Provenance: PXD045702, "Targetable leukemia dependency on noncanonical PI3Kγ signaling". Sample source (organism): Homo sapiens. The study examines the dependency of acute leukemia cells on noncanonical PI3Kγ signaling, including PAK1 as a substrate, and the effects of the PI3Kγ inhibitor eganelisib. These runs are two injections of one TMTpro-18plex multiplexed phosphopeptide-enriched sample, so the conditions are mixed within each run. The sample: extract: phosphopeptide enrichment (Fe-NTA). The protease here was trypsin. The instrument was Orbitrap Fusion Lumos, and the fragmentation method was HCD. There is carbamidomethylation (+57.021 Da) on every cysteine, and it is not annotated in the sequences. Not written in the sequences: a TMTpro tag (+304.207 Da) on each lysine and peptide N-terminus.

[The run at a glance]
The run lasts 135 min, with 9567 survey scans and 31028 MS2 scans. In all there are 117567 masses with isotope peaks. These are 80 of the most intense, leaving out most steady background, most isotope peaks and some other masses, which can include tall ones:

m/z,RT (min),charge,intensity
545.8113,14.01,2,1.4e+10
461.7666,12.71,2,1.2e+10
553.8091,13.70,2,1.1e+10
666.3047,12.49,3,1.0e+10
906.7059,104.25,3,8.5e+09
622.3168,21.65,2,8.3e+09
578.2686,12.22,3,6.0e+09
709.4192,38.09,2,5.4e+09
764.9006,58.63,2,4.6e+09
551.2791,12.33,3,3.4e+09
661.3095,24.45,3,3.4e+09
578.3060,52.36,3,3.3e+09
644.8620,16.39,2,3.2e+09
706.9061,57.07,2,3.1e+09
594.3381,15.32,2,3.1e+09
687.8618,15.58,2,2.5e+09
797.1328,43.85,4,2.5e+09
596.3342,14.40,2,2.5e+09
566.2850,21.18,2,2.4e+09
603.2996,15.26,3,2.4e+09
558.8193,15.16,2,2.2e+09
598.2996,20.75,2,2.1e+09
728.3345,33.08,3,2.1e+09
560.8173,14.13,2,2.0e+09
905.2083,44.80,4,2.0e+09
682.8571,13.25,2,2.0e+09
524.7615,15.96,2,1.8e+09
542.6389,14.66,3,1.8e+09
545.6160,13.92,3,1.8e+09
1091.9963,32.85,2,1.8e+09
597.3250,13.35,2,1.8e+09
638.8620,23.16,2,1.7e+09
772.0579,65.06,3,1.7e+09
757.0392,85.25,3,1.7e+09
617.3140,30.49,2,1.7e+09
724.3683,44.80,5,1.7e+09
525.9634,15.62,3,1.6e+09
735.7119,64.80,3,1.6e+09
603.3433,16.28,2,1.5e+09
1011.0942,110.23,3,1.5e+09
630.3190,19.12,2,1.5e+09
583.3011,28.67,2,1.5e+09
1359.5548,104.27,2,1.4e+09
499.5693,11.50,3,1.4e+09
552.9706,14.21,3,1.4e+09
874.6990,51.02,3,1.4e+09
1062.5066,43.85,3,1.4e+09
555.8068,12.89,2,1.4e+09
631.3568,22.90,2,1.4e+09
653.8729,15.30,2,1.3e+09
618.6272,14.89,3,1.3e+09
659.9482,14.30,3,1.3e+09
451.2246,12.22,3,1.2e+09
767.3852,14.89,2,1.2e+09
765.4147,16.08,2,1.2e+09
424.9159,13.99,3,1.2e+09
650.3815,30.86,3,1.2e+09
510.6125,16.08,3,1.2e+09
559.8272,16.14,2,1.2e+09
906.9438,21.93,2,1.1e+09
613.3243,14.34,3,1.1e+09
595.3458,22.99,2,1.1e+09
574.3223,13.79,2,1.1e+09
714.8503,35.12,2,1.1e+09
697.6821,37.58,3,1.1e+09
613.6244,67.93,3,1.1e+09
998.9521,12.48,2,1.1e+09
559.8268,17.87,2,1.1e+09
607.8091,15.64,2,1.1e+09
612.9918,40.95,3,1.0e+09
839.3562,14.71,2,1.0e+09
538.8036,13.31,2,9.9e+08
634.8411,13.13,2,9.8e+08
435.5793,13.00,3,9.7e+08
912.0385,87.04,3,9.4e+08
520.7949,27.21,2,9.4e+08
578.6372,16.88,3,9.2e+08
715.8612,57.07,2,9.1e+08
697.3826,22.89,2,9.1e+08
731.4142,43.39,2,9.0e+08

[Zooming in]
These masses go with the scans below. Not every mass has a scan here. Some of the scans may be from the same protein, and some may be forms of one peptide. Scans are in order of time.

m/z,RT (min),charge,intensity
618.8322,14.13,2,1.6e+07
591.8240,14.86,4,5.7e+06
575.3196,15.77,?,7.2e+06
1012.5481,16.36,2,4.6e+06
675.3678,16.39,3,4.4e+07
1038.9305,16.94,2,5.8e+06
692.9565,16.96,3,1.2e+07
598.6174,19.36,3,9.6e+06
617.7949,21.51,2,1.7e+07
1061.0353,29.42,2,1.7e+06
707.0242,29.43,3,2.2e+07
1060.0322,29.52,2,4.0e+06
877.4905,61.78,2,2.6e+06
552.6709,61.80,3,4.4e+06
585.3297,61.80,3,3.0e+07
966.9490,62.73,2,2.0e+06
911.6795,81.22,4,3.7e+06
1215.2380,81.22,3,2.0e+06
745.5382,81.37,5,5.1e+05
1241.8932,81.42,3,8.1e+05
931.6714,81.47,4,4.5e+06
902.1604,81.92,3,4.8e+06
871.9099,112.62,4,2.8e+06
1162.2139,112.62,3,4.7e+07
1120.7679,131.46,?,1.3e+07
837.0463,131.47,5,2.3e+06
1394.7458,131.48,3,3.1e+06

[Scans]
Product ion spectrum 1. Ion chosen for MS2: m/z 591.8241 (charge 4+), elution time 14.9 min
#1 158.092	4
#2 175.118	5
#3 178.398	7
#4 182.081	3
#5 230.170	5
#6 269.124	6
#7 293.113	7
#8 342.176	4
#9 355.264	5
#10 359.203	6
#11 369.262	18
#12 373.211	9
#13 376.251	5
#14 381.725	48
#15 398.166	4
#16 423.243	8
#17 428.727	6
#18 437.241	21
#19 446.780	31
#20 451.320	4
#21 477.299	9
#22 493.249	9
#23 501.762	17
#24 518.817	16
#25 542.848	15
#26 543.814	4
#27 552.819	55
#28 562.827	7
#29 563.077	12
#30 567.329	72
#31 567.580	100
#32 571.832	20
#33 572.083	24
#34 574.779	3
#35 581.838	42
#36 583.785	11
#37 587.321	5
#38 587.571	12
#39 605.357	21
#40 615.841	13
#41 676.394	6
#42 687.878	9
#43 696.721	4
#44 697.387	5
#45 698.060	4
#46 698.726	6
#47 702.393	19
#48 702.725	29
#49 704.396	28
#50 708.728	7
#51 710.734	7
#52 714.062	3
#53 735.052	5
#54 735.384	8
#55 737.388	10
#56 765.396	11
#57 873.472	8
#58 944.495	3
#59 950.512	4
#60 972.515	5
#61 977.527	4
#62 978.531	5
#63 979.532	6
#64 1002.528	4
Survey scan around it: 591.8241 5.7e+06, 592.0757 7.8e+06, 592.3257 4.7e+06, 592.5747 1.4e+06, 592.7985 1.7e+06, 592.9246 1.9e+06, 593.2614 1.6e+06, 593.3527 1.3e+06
Peptide: KPSDGS[Phospho]PDTKPSR, very strong
Peak assignments: p-H3PO4^4 13C (567.58) | p-H3PO4^4 (567.33) | y(7)^2 (552.82) | b(6)-H3PO4^2 (581.84) | y(5)^2 (446.78) | b(1)^2 (369.26) | b(4)^2 (518.82) | y(9)-H3PO4^2 (615.84) | p-NH3^4 (587.57) | y(12)-H3PO4^2 (765.40) | b(8)-H3PO4^2 (687.88) | y(3) (359.20) | p-H2O^4 (587.32) | y(1) (175.12) | y(3)-NH3 (342.18) | y(1)-NH3 (158.09) | y(7)-H2O^2 (543.81)

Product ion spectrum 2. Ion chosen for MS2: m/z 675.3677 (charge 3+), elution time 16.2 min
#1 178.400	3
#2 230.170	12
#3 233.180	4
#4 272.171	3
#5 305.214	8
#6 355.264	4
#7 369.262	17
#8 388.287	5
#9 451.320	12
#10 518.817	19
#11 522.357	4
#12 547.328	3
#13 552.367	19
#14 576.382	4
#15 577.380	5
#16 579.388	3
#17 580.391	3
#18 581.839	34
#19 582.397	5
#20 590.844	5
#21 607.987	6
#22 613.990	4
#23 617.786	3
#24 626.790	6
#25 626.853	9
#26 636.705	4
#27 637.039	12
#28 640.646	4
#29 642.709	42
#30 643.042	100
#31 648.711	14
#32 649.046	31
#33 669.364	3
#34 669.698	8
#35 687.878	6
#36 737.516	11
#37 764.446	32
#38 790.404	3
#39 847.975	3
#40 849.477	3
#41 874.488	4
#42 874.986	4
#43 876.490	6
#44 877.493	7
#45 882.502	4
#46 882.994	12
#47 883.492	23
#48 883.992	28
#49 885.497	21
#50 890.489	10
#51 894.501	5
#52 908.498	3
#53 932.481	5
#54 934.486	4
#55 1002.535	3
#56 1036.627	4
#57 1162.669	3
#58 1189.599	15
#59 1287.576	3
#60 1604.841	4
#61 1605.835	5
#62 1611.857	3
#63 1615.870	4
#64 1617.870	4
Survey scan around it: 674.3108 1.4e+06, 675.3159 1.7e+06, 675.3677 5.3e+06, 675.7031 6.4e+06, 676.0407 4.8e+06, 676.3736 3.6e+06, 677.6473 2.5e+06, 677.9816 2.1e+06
Peptide: KPSDGS[Phospho]PDTK, very strong
Peak assignments: p-H3PO4^3 (642.71) | b(6)-H3PO4^2 (581.84) | y(4) (764.45) | y(2) (552.37) | b(4)^2 (518.82) | b(1)^2 (369.26) | y(9)-H3PO4 (1189.60) | y(1) (451.32) | b(1) (737.52) | y(6)-H3PO4 (890.49) | whole tag (305.21) | p-NH3^3 (669.70) | b(8)-H3PO4^2 (687.88) | b(4) (1036.63) | p-H2O^3 (669.36) | b(6)-H3PO4 (1162.67) | y(9) (1287.58) | b(5)^2 (547.33)

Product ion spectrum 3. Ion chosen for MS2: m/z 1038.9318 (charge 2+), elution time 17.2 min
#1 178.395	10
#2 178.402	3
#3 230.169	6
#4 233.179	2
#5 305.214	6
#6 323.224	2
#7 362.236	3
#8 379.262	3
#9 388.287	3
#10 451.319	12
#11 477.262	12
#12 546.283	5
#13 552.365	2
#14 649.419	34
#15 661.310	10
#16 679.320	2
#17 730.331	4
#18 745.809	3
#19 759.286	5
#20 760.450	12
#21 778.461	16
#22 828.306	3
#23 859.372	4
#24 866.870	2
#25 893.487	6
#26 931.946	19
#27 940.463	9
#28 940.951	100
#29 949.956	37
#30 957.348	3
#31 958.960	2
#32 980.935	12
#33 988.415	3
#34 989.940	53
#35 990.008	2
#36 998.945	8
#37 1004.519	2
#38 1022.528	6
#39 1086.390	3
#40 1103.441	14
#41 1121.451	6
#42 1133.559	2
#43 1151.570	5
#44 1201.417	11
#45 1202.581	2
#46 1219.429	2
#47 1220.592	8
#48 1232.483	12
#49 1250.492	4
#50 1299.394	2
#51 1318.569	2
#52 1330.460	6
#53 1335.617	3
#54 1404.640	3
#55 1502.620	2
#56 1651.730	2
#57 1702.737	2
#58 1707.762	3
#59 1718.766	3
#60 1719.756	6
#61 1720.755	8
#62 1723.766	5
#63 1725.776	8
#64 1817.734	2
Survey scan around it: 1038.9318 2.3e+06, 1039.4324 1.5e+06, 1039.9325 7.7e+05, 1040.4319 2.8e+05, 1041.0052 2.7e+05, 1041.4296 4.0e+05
Peptide: GDS[Phospho]DS[Phospho]EEDEPTK, very strong
Peak assignments: p-H3PO4^2 (989.94) | y(3) (649.42) | y(4) (778.46) | y(1) (451.32) | b(2) (477.26) | y(4)-H2O (760.45) | b(8)-H3PO4 (1201.42) | b(4)-H3PO4 (661.31) | y(8)-H3PO4 (1220.59) | y(5) (893.49) | b(9)-H3PO4 (1330.46) | y(6) (1022.53) | whole tag (305.21) | b(4) (759.29) | y(7) (1151.57) | b(3)-H3PO4 (546.28) | y(9)-H3PO4 (1335.62) | b(7)-H3PO4 (1086.39) | b(6)-H3PO4 (957.35) | b(1) (362.24) | b(5)-H3PO4 (828.31) | y(6)-H2O (1004.52) | y(2) (552.37) | b(8) (1299.39) | y(10)-H3PO4 (1502.62) | y(8) (1318.57) | y(7)-H2O (1133.56)

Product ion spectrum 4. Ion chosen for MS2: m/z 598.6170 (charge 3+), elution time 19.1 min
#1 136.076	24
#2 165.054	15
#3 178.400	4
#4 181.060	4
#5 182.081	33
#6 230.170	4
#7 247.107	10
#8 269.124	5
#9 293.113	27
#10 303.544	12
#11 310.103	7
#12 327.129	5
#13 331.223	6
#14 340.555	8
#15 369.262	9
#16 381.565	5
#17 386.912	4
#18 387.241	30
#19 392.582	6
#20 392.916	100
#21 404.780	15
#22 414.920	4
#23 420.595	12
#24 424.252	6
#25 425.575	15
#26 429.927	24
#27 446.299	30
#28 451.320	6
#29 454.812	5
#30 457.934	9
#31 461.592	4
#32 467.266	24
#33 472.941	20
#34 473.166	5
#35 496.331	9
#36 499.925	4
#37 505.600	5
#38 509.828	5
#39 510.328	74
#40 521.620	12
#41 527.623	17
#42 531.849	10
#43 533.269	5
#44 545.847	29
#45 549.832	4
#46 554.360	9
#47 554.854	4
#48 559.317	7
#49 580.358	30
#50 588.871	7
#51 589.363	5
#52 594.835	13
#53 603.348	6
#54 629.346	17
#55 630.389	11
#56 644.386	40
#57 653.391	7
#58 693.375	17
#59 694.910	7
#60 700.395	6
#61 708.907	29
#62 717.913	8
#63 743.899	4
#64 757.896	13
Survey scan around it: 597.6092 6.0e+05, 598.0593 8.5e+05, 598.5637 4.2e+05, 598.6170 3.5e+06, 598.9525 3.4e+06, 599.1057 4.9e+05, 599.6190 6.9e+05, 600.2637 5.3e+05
Peptide: KAT[Phospho]QAS[Phospho]QEY, very strong
Peak assignments: b(4)-H3PO4^2 (510.33) | y(1) (182.08) | b(3)-H3PO4^2 (446.30) | b(5)-H3PO4^2 (545.85) | y(2)-H2O (293.11) | immonium Y (136.08) | b(7)-H3PO4^2 (693.38) | b(6)-H3PO4^2 (629.35) | b(2)^2 (404.78) | b(8)-H3PO4^2 (757.90) | b(5)^2 (594.84) | b(1)^2 (369.26) | b(4)^2 (559.32)

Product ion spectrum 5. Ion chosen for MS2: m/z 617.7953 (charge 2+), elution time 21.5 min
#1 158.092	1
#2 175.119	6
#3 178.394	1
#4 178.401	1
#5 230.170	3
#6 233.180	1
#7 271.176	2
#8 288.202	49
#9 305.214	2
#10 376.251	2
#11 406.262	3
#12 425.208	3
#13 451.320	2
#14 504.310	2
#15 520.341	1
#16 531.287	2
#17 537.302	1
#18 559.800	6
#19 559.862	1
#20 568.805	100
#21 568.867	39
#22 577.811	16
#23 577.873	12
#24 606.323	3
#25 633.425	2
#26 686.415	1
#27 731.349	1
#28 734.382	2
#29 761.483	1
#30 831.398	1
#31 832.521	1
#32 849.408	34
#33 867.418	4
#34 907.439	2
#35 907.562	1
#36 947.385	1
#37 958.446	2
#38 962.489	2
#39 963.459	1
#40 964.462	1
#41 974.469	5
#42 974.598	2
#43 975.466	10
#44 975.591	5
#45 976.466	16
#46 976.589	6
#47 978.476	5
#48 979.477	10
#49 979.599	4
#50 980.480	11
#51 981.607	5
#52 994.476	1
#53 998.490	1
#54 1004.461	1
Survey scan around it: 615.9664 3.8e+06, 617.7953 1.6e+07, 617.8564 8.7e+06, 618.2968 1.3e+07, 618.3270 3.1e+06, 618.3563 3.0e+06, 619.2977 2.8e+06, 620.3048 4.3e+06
Peptide: TMS[Phospho]QDLR, very strong
Peak assignments: p-H3PO4^2 (568.81) | y(2) (288.20) | b(5)-H3PO4 (849.41) | y(1) (175.12) | b(3)-H3PO4 (606.32) | b(1) (406.26) | y(2)-NH3 (271.18) | y(4) (531.29) | whole tag (305.21) | b(6)-H3PO4 (962.49) | b(4)-H3PO4 (734.38) | b(2) (537.30) | b(5) (947.39) | y(6)-H3PO4 (731.35) | y(1)-NH3 (158.09)

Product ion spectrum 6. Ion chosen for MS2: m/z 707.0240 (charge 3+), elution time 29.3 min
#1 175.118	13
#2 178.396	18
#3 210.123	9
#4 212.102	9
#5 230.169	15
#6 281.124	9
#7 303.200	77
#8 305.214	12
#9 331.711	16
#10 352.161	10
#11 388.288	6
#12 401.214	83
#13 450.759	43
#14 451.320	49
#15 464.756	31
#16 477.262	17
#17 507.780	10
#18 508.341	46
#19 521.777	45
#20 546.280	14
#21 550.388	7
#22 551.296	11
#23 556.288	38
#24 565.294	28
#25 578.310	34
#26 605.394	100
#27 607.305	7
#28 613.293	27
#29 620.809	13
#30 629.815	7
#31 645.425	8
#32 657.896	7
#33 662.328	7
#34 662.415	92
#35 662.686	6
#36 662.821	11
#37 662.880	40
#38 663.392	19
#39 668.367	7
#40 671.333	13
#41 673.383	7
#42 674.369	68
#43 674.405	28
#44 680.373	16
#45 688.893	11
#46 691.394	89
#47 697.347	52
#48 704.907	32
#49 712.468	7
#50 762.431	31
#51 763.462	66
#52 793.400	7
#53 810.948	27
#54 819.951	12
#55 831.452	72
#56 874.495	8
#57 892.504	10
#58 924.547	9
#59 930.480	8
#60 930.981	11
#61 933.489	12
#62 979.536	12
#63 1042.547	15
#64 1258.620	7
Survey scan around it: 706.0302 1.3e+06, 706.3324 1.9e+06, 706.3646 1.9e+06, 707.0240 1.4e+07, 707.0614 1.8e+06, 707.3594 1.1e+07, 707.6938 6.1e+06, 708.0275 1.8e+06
Peptide: GDTLAS[Phospho]PNSETGPGK, very strong
Peak assignments: y(3) (605.39) | y(4) (662.42) | b(4) (691.39) | y(3)^2 (303.20) | b(6)-H3PO4 (831.45) | p-H3PO4^3 (674.37) | y(5) (763.46) | y(1) (451.32) | y(2) (508.34) | b(3) (578.31) | b(5) (762.43) | b(2) (477.26) | y(4)^2 (331.71) | b(8)-H3PO4 (1042.55) | whole tag (305.21) | y(7) (979.54) | y(6) (892.50) | internal PN (212.10) | y(6)-H2O (874.50) | b(4)-H2O (673.38) | b(10)-H3PO4 (1258.62)

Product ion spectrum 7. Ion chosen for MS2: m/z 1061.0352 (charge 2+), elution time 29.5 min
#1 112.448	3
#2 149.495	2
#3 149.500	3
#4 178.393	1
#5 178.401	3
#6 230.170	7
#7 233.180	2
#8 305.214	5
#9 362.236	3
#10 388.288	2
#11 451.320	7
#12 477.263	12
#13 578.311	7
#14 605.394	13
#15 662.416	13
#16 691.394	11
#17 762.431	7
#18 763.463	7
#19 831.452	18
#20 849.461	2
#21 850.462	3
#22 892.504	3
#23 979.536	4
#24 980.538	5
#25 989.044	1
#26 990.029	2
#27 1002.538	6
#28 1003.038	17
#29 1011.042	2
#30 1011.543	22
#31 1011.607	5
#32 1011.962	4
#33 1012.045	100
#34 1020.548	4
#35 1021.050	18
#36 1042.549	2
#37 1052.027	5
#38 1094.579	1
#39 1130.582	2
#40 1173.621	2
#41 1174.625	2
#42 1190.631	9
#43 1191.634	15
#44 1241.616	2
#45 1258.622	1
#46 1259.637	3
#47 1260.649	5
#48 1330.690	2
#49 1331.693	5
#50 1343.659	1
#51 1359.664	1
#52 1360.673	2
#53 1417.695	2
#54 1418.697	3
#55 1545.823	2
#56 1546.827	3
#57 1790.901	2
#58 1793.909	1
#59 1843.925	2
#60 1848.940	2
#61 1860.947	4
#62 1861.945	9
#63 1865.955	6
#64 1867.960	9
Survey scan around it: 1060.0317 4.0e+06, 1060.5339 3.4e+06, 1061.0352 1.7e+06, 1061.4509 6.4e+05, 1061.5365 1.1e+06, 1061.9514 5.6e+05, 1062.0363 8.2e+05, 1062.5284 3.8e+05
Peptide: GDTLAS[Phospho]PNSETGPGK via the M+2 peak, very strong
Peak assignments: p-H3PO4^2 13C2 (1012.05) | p-H3PO4^2 13C (1011.54) | b(6)-H3PO4 (831.45) | y(9) 13C (1191.63) | y(4) (662.42) | y(3) (605.39) | b(2) (477.26) | b(4) (691.39) | y(9) (1190.63) | y(5) (763.46) | b(5) (762.43) | y(1) (451.32) | b(3) (578.31) | y(7) 13C (980.54) | whole tag (305.21) | y(11)-H3PO4 13C (1331.69) | y(7) (979.54) | b(1) (362.24) | y(6) (892.50) | b(8)-H3PO4 (1042.55) | p-H3PO4^2 (1011.04) | b(11)-H3PO4 13C (1360.67) | y(11)-H3PO4 (1330.69) | b(11)-H3PO4 (1359.66) | b(10)-H3PO4 (1258.62)

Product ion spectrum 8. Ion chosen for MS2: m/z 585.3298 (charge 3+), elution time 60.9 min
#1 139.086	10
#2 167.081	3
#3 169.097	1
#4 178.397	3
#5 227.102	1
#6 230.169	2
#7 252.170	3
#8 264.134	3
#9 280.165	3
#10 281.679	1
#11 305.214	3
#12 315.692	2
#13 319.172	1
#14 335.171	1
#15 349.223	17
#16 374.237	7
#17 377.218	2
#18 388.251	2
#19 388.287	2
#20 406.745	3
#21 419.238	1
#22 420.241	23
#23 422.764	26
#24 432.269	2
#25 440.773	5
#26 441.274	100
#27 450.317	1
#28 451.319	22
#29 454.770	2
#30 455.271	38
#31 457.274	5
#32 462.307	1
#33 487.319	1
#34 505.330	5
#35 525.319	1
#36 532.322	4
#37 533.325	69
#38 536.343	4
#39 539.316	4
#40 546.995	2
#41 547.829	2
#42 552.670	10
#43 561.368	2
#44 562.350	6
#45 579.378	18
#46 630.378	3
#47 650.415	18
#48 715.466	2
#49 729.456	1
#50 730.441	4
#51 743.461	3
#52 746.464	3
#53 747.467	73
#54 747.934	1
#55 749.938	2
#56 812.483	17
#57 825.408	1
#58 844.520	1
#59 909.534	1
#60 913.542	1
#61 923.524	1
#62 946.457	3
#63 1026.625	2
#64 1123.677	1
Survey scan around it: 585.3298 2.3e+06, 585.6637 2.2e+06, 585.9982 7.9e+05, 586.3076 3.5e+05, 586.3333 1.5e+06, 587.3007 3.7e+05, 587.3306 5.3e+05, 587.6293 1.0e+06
Peptide: DIPLS[Phospho]PPAQK, very strong
Peak assignments: y(4) (747.47) | b(2) (533.33) | y(5)^2 (422.76) | b(1) (420.24) | y(1) (451.32) | y(2) (579.38) | y(3) (650.42) | b(5)-H3PO4 (812.48) | p-H3PO4^3 (552.67) | y(4)^2 (374.24) | y(2)-NH3 (562.35) | y(6)-H3PO4^2 (457.27) | a(2) (505.33) | y(4)-NH3 (730.44) | b(4) (743.46) | b(3) (630.38) | whole tag (305.21) | a(4) (715.47) | y(2)-H2O (561.37) | y(7)-H3PO4 (1026.63) | internal PA (169.10) | y(6)-H3PO4 (913.54) | y(2)-NH3^2 (281.68) | b(6)-H3PO4 (909.53) | y(5) (844.52) | y(4)-H2O (729.46) | y(8)-H3PO4 (1123.68)

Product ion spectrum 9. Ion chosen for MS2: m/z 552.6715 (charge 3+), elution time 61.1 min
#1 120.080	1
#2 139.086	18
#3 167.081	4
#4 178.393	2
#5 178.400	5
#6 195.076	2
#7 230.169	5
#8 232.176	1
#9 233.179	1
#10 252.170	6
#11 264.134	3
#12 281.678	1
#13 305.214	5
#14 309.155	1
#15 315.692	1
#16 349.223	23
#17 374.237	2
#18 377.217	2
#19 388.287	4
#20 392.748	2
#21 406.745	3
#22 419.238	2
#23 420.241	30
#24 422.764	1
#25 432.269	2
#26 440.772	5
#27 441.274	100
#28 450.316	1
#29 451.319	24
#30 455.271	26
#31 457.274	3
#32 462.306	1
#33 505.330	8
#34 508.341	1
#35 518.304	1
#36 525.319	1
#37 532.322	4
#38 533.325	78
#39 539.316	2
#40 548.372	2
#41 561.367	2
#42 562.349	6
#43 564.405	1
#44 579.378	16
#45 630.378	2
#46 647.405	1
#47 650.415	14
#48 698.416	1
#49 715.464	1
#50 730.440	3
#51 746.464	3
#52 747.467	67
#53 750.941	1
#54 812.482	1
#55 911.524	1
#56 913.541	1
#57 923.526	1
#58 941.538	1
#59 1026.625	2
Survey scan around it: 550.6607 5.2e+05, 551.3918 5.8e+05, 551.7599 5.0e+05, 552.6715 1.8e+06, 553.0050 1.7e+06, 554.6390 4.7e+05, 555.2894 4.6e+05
Relative to scan 8, the neutral mass is about 97.97 Da lighter. Recurring here: that scan's b(2), b(3), y(1), y(2), y(3), y(4), y(4)^2 and y(5)^2.
Peptide: DIPLS[Dehydrated]PPAQK, strong
Peak assignments: b(2) (533.33) | y(4) (747.47) | b(1) (420.24) | y(1) (451.32) | internal S[Dehydrated]P-CO (139.09) | y(2) (579.38) | y(3) (650.42) | a(2) (505.33) | whole tag (305.21) | internal S[Dehydrated]P (167.08) | y(4)-NH3 (730.44) | internal S[Dehydrated]PP (264.13) | y(6)^2 (457.27) | b(3) (630.38) | y(2)-H2O (561.37) | y(4)^2 (374.24) | internal PLS[Dehydrated]P (377.22) | y(7) (1026.63) | y(6) (913.54) | y(5)^2 (422.76) | b(5) (812.48) | y(2)-NH3^2 (281.68)

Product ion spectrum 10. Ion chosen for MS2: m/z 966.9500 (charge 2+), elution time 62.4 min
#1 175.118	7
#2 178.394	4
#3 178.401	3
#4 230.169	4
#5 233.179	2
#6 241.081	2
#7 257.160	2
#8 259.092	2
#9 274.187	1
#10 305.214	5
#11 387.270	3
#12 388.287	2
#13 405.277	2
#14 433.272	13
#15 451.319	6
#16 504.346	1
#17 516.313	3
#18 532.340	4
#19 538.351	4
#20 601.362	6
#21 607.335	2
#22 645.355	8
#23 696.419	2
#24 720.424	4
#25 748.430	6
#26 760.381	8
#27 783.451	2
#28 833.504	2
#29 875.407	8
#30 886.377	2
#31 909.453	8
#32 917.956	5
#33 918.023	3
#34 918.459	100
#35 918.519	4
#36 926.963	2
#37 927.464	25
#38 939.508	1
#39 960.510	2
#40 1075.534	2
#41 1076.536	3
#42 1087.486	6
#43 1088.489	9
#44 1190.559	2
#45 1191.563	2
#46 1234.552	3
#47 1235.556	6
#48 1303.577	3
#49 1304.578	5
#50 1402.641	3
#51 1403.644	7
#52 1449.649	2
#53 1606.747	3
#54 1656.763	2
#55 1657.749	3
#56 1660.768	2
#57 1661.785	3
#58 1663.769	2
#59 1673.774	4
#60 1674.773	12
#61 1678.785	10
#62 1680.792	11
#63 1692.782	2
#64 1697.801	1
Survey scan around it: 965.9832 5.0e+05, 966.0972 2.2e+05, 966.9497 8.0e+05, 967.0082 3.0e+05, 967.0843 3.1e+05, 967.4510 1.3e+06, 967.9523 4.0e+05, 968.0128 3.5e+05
Peptide: QVS[Phospho]FPDDDEEIVR, very strong
Peak assignments: b(1) (433.27) | y(9) 13C (1088.49) | y(6) (760.38) | y(5) (645.36) | y(7) (875.41) | y(1) (175.12) | y(9) (1087.49) | b(4)-H3PO4 (748.43) | b(3)-H3PO4 (601.36) | p-H3PO4^2 (917.96) | whole tag (305.21) | b(2) (532.34) | y(10) (1234.55) | y(3) (387.27) | y(12)-H3PO4 (1402.64) | y(4) (516.31) | y(11)-H3PO4 (1303.58) | a(1) (405.28) | b(8)-H3PO4 13C (1191.56) | b(7)-H3PO4 (1075.53) | b(8)-H3PO4 (1190.56) | b(6)-H3PO4 (960.51) | y(2)-NH3 (257.16) | y(2) (274.19) | a(2) (504.35)

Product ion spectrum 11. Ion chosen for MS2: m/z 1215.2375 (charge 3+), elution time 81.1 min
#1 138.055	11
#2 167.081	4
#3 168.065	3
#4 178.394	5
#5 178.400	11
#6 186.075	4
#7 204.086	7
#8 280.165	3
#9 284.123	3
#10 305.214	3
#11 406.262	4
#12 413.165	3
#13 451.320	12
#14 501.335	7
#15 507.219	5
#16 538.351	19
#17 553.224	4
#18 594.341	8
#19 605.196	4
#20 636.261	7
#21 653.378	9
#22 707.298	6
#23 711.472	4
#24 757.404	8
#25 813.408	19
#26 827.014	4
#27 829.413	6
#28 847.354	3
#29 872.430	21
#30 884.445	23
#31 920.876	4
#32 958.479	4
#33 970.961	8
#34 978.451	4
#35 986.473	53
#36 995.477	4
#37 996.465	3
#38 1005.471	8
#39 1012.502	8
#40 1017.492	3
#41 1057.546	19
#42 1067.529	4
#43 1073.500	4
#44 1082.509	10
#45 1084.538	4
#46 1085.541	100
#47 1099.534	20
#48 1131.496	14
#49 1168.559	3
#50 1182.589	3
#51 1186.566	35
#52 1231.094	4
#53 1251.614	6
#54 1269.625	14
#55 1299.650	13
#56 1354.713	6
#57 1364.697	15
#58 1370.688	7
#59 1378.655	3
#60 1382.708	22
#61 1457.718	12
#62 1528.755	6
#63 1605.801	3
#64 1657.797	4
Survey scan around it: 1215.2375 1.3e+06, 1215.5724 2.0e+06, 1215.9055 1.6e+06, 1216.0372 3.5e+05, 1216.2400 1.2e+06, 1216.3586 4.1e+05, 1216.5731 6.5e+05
Peptide: TSTYDNVPSLPGS[Phospho]PGEEASALSSQACDSK, very strong
Peak assignments: b(7) (1085.54) | b(6) (986.47) | y(8) (1186.57) | y(5) (884.45) | b(10) (1382.71) | b(5) (872.43) | y(7) (1099.53) | y(4) (813.41) | y(2) (538.35) | a(7) (1057.55) | b(10)-H2O (1364.70) | y(19)^2 (1131.50) | b(9) (1269.63) | y(9) (1299.65) | y(1) (451.32) | y(11) (1457.72) | y(7)-NH3 (1082.51) | y(3) (653.38) | y(6) (1012.50) | b(3) (594.34) | y(16)^2 (970.96) | b(4) (757.40) | y(17)-H3PO4^2 (1005.47) | y(10) (1370.69) | y(12) (1528.76) | a(10) (1354.71) | b(9)-H2O (1251.61) | y(6)-NH3 (995.48) | b(1) (406.26) | y(13) (1657.80) | internal PGS[Phospho]PGE (605.20) | a(6) (958.48) | b(7)-H2O (1067.53) | y(22)-H3PO4^2 (1231.09) | b(13)-H3PO4 (1605.80) | b(8) (1182.59) | internal PGEE (413.17) | y(8)-H2O (1168.56) | internal PGE (284.12) | whole tag (305.21)

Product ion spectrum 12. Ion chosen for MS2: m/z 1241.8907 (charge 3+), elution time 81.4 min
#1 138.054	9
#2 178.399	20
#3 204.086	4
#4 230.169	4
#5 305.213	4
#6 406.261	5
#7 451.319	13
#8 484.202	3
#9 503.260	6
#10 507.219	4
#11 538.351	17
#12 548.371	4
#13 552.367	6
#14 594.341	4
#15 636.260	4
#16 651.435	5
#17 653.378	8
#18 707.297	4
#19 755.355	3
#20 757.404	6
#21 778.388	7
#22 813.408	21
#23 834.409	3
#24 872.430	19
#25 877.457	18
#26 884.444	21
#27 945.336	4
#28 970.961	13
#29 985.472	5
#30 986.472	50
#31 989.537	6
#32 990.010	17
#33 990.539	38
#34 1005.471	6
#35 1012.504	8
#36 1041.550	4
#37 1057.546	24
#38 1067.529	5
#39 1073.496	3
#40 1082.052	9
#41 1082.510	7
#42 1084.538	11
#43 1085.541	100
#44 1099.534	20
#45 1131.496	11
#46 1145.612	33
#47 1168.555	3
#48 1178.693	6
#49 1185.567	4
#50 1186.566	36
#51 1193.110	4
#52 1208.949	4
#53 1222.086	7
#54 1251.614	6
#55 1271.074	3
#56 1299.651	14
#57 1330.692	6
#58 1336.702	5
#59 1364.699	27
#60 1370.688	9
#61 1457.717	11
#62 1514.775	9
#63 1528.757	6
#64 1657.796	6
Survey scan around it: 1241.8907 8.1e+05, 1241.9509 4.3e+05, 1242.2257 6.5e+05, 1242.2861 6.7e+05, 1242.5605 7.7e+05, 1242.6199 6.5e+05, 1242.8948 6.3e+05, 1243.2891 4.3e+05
Relative to scan 11, the neutral mass is about 79.96 Da heavier. Shared peaks include that scan's y(8), y(9), y(10), y(11), y(12), y(13), y(16)^2 and y(19)^2.
Peptide: TSTYDNVPS[Phospho]LPGS[Phospho]PGEEASALSSQACDSK, very strong
Peak assignments: b(7) (1085.54) | b(6) (986.47) | y(8) (1186.57) | b(10)-H3PO4 (1364.70) | a(7) (1057.55) | y(4) (813.41) | y(5) (884.44) | y(7) (1099.53) | b(5) (872.43) | y(2) (538.35) | y(9) (1299.65) | y(1) (451.32) | y(16)^2 (970.96) | y(19)^2 (1131.50) | y(11) (1457.72) | y(10) (1370.69) | y(6) (1012.50) | y(3) (653.38) | y(7)-NH3 (1082.51) | b(4) (757.40) | y(12) (1528.76) | y(17)-H3PO4^2 (1005.47) | y(13) (1657.80) | b(9)-H3PO4 (1251.61) | b(7)-H2O (1067.53) | b(1) (406.26) | whole tag (305.21) | b(3) (594.34) | y(8)-H2O (1168.56) | y(22)-H3PO4^2 (1271.07) | internal PGEEA (484.20)

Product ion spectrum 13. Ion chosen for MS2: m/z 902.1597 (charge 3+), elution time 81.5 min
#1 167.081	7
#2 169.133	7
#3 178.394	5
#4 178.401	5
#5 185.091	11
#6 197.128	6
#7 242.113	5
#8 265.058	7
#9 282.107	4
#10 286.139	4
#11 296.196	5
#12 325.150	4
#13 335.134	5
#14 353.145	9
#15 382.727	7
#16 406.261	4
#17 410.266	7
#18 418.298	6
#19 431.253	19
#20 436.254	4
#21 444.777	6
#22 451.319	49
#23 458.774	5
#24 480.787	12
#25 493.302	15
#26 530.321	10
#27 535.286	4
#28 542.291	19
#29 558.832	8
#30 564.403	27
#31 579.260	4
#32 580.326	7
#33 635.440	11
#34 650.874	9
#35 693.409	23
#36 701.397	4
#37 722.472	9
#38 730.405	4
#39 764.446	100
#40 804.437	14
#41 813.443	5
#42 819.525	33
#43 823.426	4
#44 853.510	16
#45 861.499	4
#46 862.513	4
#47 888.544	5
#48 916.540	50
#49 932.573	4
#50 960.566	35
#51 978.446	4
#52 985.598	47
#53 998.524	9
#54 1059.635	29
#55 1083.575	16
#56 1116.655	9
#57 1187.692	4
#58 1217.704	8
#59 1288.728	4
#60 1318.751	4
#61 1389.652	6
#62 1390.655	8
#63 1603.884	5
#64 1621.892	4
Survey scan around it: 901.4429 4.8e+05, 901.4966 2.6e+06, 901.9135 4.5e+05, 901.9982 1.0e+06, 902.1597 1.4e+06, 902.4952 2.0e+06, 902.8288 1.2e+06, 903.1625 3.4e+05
Peptide: TSSLAPVVGTTTTTPS[Phospho]PSAIK, very strong
Peak assignments: b(5) (764.45) | y(1) (451.32) | y(7)-H3PO4 (985.60) | b(7) (960.57) | y(5) (819.53) | b(8) (1059.64) | y(2) (564.40) | b(4) (693.41) | y(7)^2 (542.29) | y(7) (1083.58) | y(3) (635.44) | internal PS (185.09) | y(4) (722.47) | b(9) (1116.66) | b(10) (1217.70) | internal PS-H2O (167.08) | y(5)^2 (410.27) | internal PV-CO (169.13) | internal PS[Phospho] (265.06) | b(3) (580.33) | y(6)-H3PO4^2 (444.78) | internal PV (197.13) | y(6)-H3PO4 (888.54) | internal PVV (296.20) | b(14)-H2O (1603.88) | a(7) (932.57) | y(9)-H3PO4 (1187.69) | b(11) (1318.75) | b(6) (861.50) | y(13)^2 (823.43) | b(14) (1621.89) | b(1) (406.26)

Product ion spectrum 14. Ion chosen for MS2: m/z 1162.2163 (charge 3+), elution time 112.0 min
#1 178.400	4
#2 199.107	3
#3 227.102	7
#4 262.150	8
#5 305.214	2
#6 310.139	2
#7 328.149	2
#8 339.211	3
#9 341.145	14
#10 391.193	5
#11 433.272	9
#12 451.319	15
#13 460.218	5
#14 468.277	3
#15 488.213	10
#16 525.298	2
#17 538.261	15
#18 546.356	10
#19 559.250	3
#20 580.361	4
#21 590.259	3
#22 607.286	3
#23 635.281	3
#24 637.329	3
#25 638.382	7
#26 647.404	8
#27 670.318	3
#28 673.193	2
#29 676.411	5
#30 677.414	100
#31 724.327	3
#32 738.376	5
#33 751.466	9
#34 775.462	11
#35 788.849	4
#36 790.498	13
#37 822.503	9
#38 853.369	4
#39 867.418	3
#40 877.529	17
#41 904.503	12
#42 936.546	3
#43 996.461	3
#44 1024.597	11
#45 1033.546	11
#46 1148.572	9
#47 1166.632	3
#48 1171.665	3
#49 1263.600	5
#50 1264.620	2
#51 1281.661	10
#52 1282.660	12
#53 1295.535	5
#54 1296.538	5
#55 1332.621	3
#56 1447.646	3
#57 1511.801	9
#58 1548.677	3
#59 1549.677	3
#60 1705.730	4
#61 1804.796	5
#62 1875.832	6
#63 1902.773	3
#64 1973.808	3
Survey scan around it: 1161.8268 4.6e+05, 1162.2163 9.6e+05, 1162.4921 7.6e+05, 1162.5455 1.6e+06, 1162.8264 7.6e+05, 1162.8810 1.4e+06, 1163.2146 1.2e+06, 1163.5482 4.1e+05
Peptide: QITQEEDDS[Phospho]DEEVAPENFFSLPEK, very strong
Peak assignments: y(3) (677.41) | y(5) (877.53) | y(1) (451.32) | internal PEN (341.15) | y(4) (790.50) | b(5) (904.50) | y(6) (1024.60) | b(6) (1033.55) | b(4) (775.46) | b(2) (546.36) | internal PENF (488.21) | b(7) (1148.57) | b(1) (433.27) | y(10) (1511.80) | b(3) (647.40) | internal PE (227.10) | b(14)-H3PO4 (1875.83) | b(13)-H3PO4 (1804.80) | b(8) (1263.60) | b(12)-H3PO4 (1705.73) | y(2) (580.36) | y(7) (1171.67) | b(13) (1902.77) | b(10)-H3PO4 (1447.65) | b(14) (1973.81) | internal PE-CO (199.11) | b(9)-H3PO4 (1332.62) | internal PENFF (635.28) | y(3)^2 (339.21) | whole tag (305.21)

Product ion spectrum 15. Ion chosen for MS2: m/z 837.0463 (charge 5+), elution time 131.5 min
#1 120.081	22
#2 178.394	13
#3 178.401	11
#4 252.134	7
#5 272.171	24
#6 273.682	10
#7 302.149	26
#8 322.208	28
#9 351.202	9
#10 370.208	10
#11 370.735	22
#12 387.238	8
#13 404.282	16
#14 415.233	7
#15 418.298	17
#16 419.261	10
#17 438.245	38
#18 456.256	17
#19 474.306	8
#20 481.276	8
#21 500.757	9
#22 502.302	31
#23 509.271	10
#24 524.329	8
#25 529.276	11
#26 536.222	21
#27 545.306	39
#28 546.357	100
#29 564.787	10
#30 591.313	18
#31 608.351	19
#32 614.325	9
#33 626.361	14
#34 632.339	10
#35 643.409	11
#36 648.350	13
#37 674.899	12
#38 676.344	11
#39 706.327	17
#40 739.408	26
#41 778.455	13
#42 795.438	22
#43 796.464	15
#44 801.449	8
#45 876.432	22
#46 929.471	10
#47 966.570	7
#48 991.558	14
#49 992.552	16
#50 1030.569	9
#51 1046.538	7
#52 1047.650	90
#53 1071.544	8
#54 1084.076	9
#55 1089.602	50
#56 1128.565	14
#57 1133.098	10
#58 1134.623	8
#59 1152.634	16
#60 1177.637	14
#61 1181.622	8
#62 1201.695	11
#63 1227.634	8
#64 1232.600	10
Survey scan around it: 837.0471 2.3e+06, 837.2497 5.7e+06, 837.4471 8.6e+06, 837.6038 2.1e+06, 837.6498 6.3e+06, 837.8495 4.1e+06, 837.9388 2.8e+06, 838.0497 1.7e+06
Peptide: LQPPPPLPFGLGGFPPPPGVSPAEAAGVGEGLGLGLPS[Phospho]PR, strong
Peak assignments: b(2) (546.36) | b(7) (1047.65) | internal PPPPGV (545.31) | y(4)-H3PO4 (438.25) | internal PPPPL (502.30) | internal PFG (302.15) | y(2) (272.17) | immonium F (120.08) | y(8) (876.43) | y(4) (536.22) | y(6)-H3PO4 (608.35) | b(1) (418.30) | y(6) (706.33) | y(8)-H3PO4 (778.46) | b(3) (643.41) | internal PFGLGG (529.28) | y(12) (1232.60) | internal PGVSPA (509.27) | y(24)-H3PO4^2 (1084.08) | internal PPGV (351.20) | y(12)-H3PO4 (1134.62) | y(10) (1046.54) | internal PPG (252.13) | internal LPFG (415.23)

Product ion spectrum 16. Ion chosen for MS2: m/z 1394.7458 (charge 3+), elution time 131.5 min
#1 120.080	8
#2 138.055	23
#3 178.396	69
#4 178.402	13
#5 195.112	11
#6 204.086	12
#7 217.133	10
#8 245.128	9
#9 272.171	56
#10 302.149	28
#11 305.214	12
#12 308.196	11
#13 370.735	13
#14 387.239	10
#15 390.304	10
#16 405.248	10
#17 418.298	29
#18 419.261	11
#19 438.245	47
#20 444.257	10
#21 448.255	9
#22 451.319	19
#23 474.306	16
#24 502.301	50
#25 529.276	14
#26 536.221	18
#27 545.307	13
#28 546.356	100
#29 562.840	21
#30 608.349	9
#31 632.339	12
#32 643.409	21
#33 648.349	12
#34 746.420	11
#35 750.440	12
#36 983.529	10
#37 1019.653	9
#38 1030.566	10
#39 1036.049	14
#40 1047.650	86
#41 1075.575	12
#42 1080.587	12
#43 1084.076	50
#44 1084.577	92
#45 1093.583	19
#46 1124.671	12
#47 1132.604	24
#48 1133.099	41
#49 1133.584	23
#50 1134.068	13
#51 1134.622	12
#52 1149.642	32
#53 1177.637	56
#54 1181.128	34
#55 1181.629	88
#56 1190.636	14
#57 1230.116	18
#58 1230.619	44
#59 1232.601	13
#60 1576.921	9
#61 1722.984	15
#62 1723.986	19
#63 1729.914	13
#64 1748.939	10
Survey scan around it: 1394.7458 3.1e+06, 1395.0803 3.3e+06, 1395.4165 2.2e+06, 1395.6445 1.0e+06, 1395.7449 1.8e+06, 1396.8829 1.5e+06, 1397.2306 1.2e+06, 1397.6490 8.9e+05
Peptide: LQPPPPLPFGLGGFPPPPGVSPAEAAGVGEGLGLGLPS[Phospho]PR via the M+1 peak, strong
Peak assignments: b(2) (546.36) | y(24)-H3PO4^2 13C (1084.58) | y(26)-H3PO4^2 13C (1181.63) | b(7) (1047.65) | y(2) (272.17) | y(24)-H3PO4^2 (1084.08) | internal PPPPL (502.30) | y(4)-H3PO4 (438.25) | y(26)^2 13C (1230.62) | y(25)-H3PO4^2 13C (1133.10) | y(26)-H3PO4^2 (1181.13) | b(1) (418.30) | internal PFG (302.15) | y(25)-H3PO4^2 (1132.60) | b(3) (643.41) | b(14) 13C (1723.99) | y(26)^2 (1230.12) | y(4) (536.22) | b(14) (1722.98) | internal PFGLGG (529.28) | y(12) (1232.60) | internal PPPPGV (545.31) | y(19)-H3PO4 (1729.91) | whole tag (305.21) | y(12)-H3PO4 (1134.62) | internal PPL (308.20) | a(1) (390.30) | internal PPPL (405.25) | y(6)-H3PO4 (608.35) | a(7) (1019.65) | internal PPPGV (448.26) | immonium F (120.08)

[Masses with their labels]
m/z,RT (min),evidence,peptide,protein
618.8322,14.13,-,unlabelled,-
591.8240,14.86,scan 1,KPSDGS[Phospho]PDTKPSR,PRCC
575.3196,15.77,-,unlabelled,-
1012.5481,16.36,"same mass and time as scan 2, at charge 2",KPSDGS[Phospho]PDTK,PRCC
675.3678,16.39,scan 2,KPSDGS[Phospho]PDTK,PRCC
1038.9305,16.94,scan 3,GDS[Phospho]DS[Phospho]EEDEPTK,PRCC
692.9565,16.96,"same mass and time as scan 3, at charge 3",GDS[Phospho]DS[Phospho]EEDEPTK,PRCC
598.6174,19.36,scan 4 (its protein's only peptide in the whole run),KAT[Phospho]QAS[Phospho]QEY,H2AX (rests on one peptide)
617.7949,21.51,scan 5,TMS[Phospho]QDLR,ARHGAP25
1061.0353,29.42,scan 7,GDTLAS[Phospho]PNSETGPGK via the M+2 peak,ARHGAP25
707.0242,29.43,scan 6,GDTLAS[Phospho]PNSETGPGK,ARHGAP25
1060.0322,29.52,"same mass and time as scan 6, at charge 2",GDTLAS[Phospho]PNSETGPGK,ARHGAP25
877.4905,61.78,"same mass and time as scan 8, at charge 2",DIPLS[Phospho]PPAQK,ARHGAP25
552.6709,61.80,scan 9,DIPLS[Dehydrated]PPAQK,ARHGAP25
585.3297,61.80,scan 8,DIPLS[Phospho]PPAQK,ARHGAP25
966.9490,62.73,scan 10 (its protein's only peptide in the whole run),QVS[Phospho]FPDDDEEIVR,SPRED2 (rests on one peptide)
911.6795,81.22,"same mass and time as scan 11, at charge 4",TSTYDNVPSLPGS[Phospho]PGEEASALSSQACDSK,ARHGAP25
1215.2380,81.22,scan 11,TSTYDNVPSLPGS[Phospho]PGEEASALSSQACDSK,ARHGAP25
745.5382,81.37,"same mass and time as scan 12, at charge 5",TSTYDNVPS[Phospho]LPGS[Phospho]PGEEASALSSQACDSK,ARHGAP25
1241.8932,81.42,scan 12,TSTYDNVPS[Phospho]LPGS[Phospho]PGEEASALSSQACDSK,ARHGAP25
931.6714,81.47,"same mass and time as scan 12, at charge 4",TSTYDNVPS[Phospho]LPGS[Phospho]PGEEASALSSQACDSK,ARHGAP25
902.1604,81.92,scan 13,TSSLAPVVGTTTTTPS[Phospho]PSAIK,PRCC
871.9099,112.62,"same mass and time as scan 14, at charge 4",QITQEEDDS[Phospho]DEEVAPENFFSLPEK,PRCC
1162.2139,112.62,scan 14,QITQEEDDS[Phospho]DEEVAPENFFSLPEK,PRCC
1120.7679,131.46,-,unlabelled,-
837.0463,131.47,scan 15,LQPPPPLPFGLGGFPPPPGVSPAEAAGVGEGLGLGLPS[Phospho]PR,PRCC
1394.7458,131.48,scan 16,LQPPPPLPFGLGGFPPPPGVSPAEAAGVGEGLGLGLPS[Phospho]PR via the M+1 peak,PRCC

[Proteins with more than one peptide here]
- Scans 1, 2, 3, 13, 14, 15 and 16: 6 peptides of Proline-rich protein PRCC (PRCC, Q92733). These scans cover residues 77-116, 155-166, 207-219, 226-246 and 259-282 of its 491 residues.
- Scans 5, 6, 7, 8, 9, 11 and 12: 4 peptides of Rho GTPase-activating protein 25 (ARHGAP25, P42331). These scans cover residues 358-367, 485-491 and 499-542 of its 645 residues.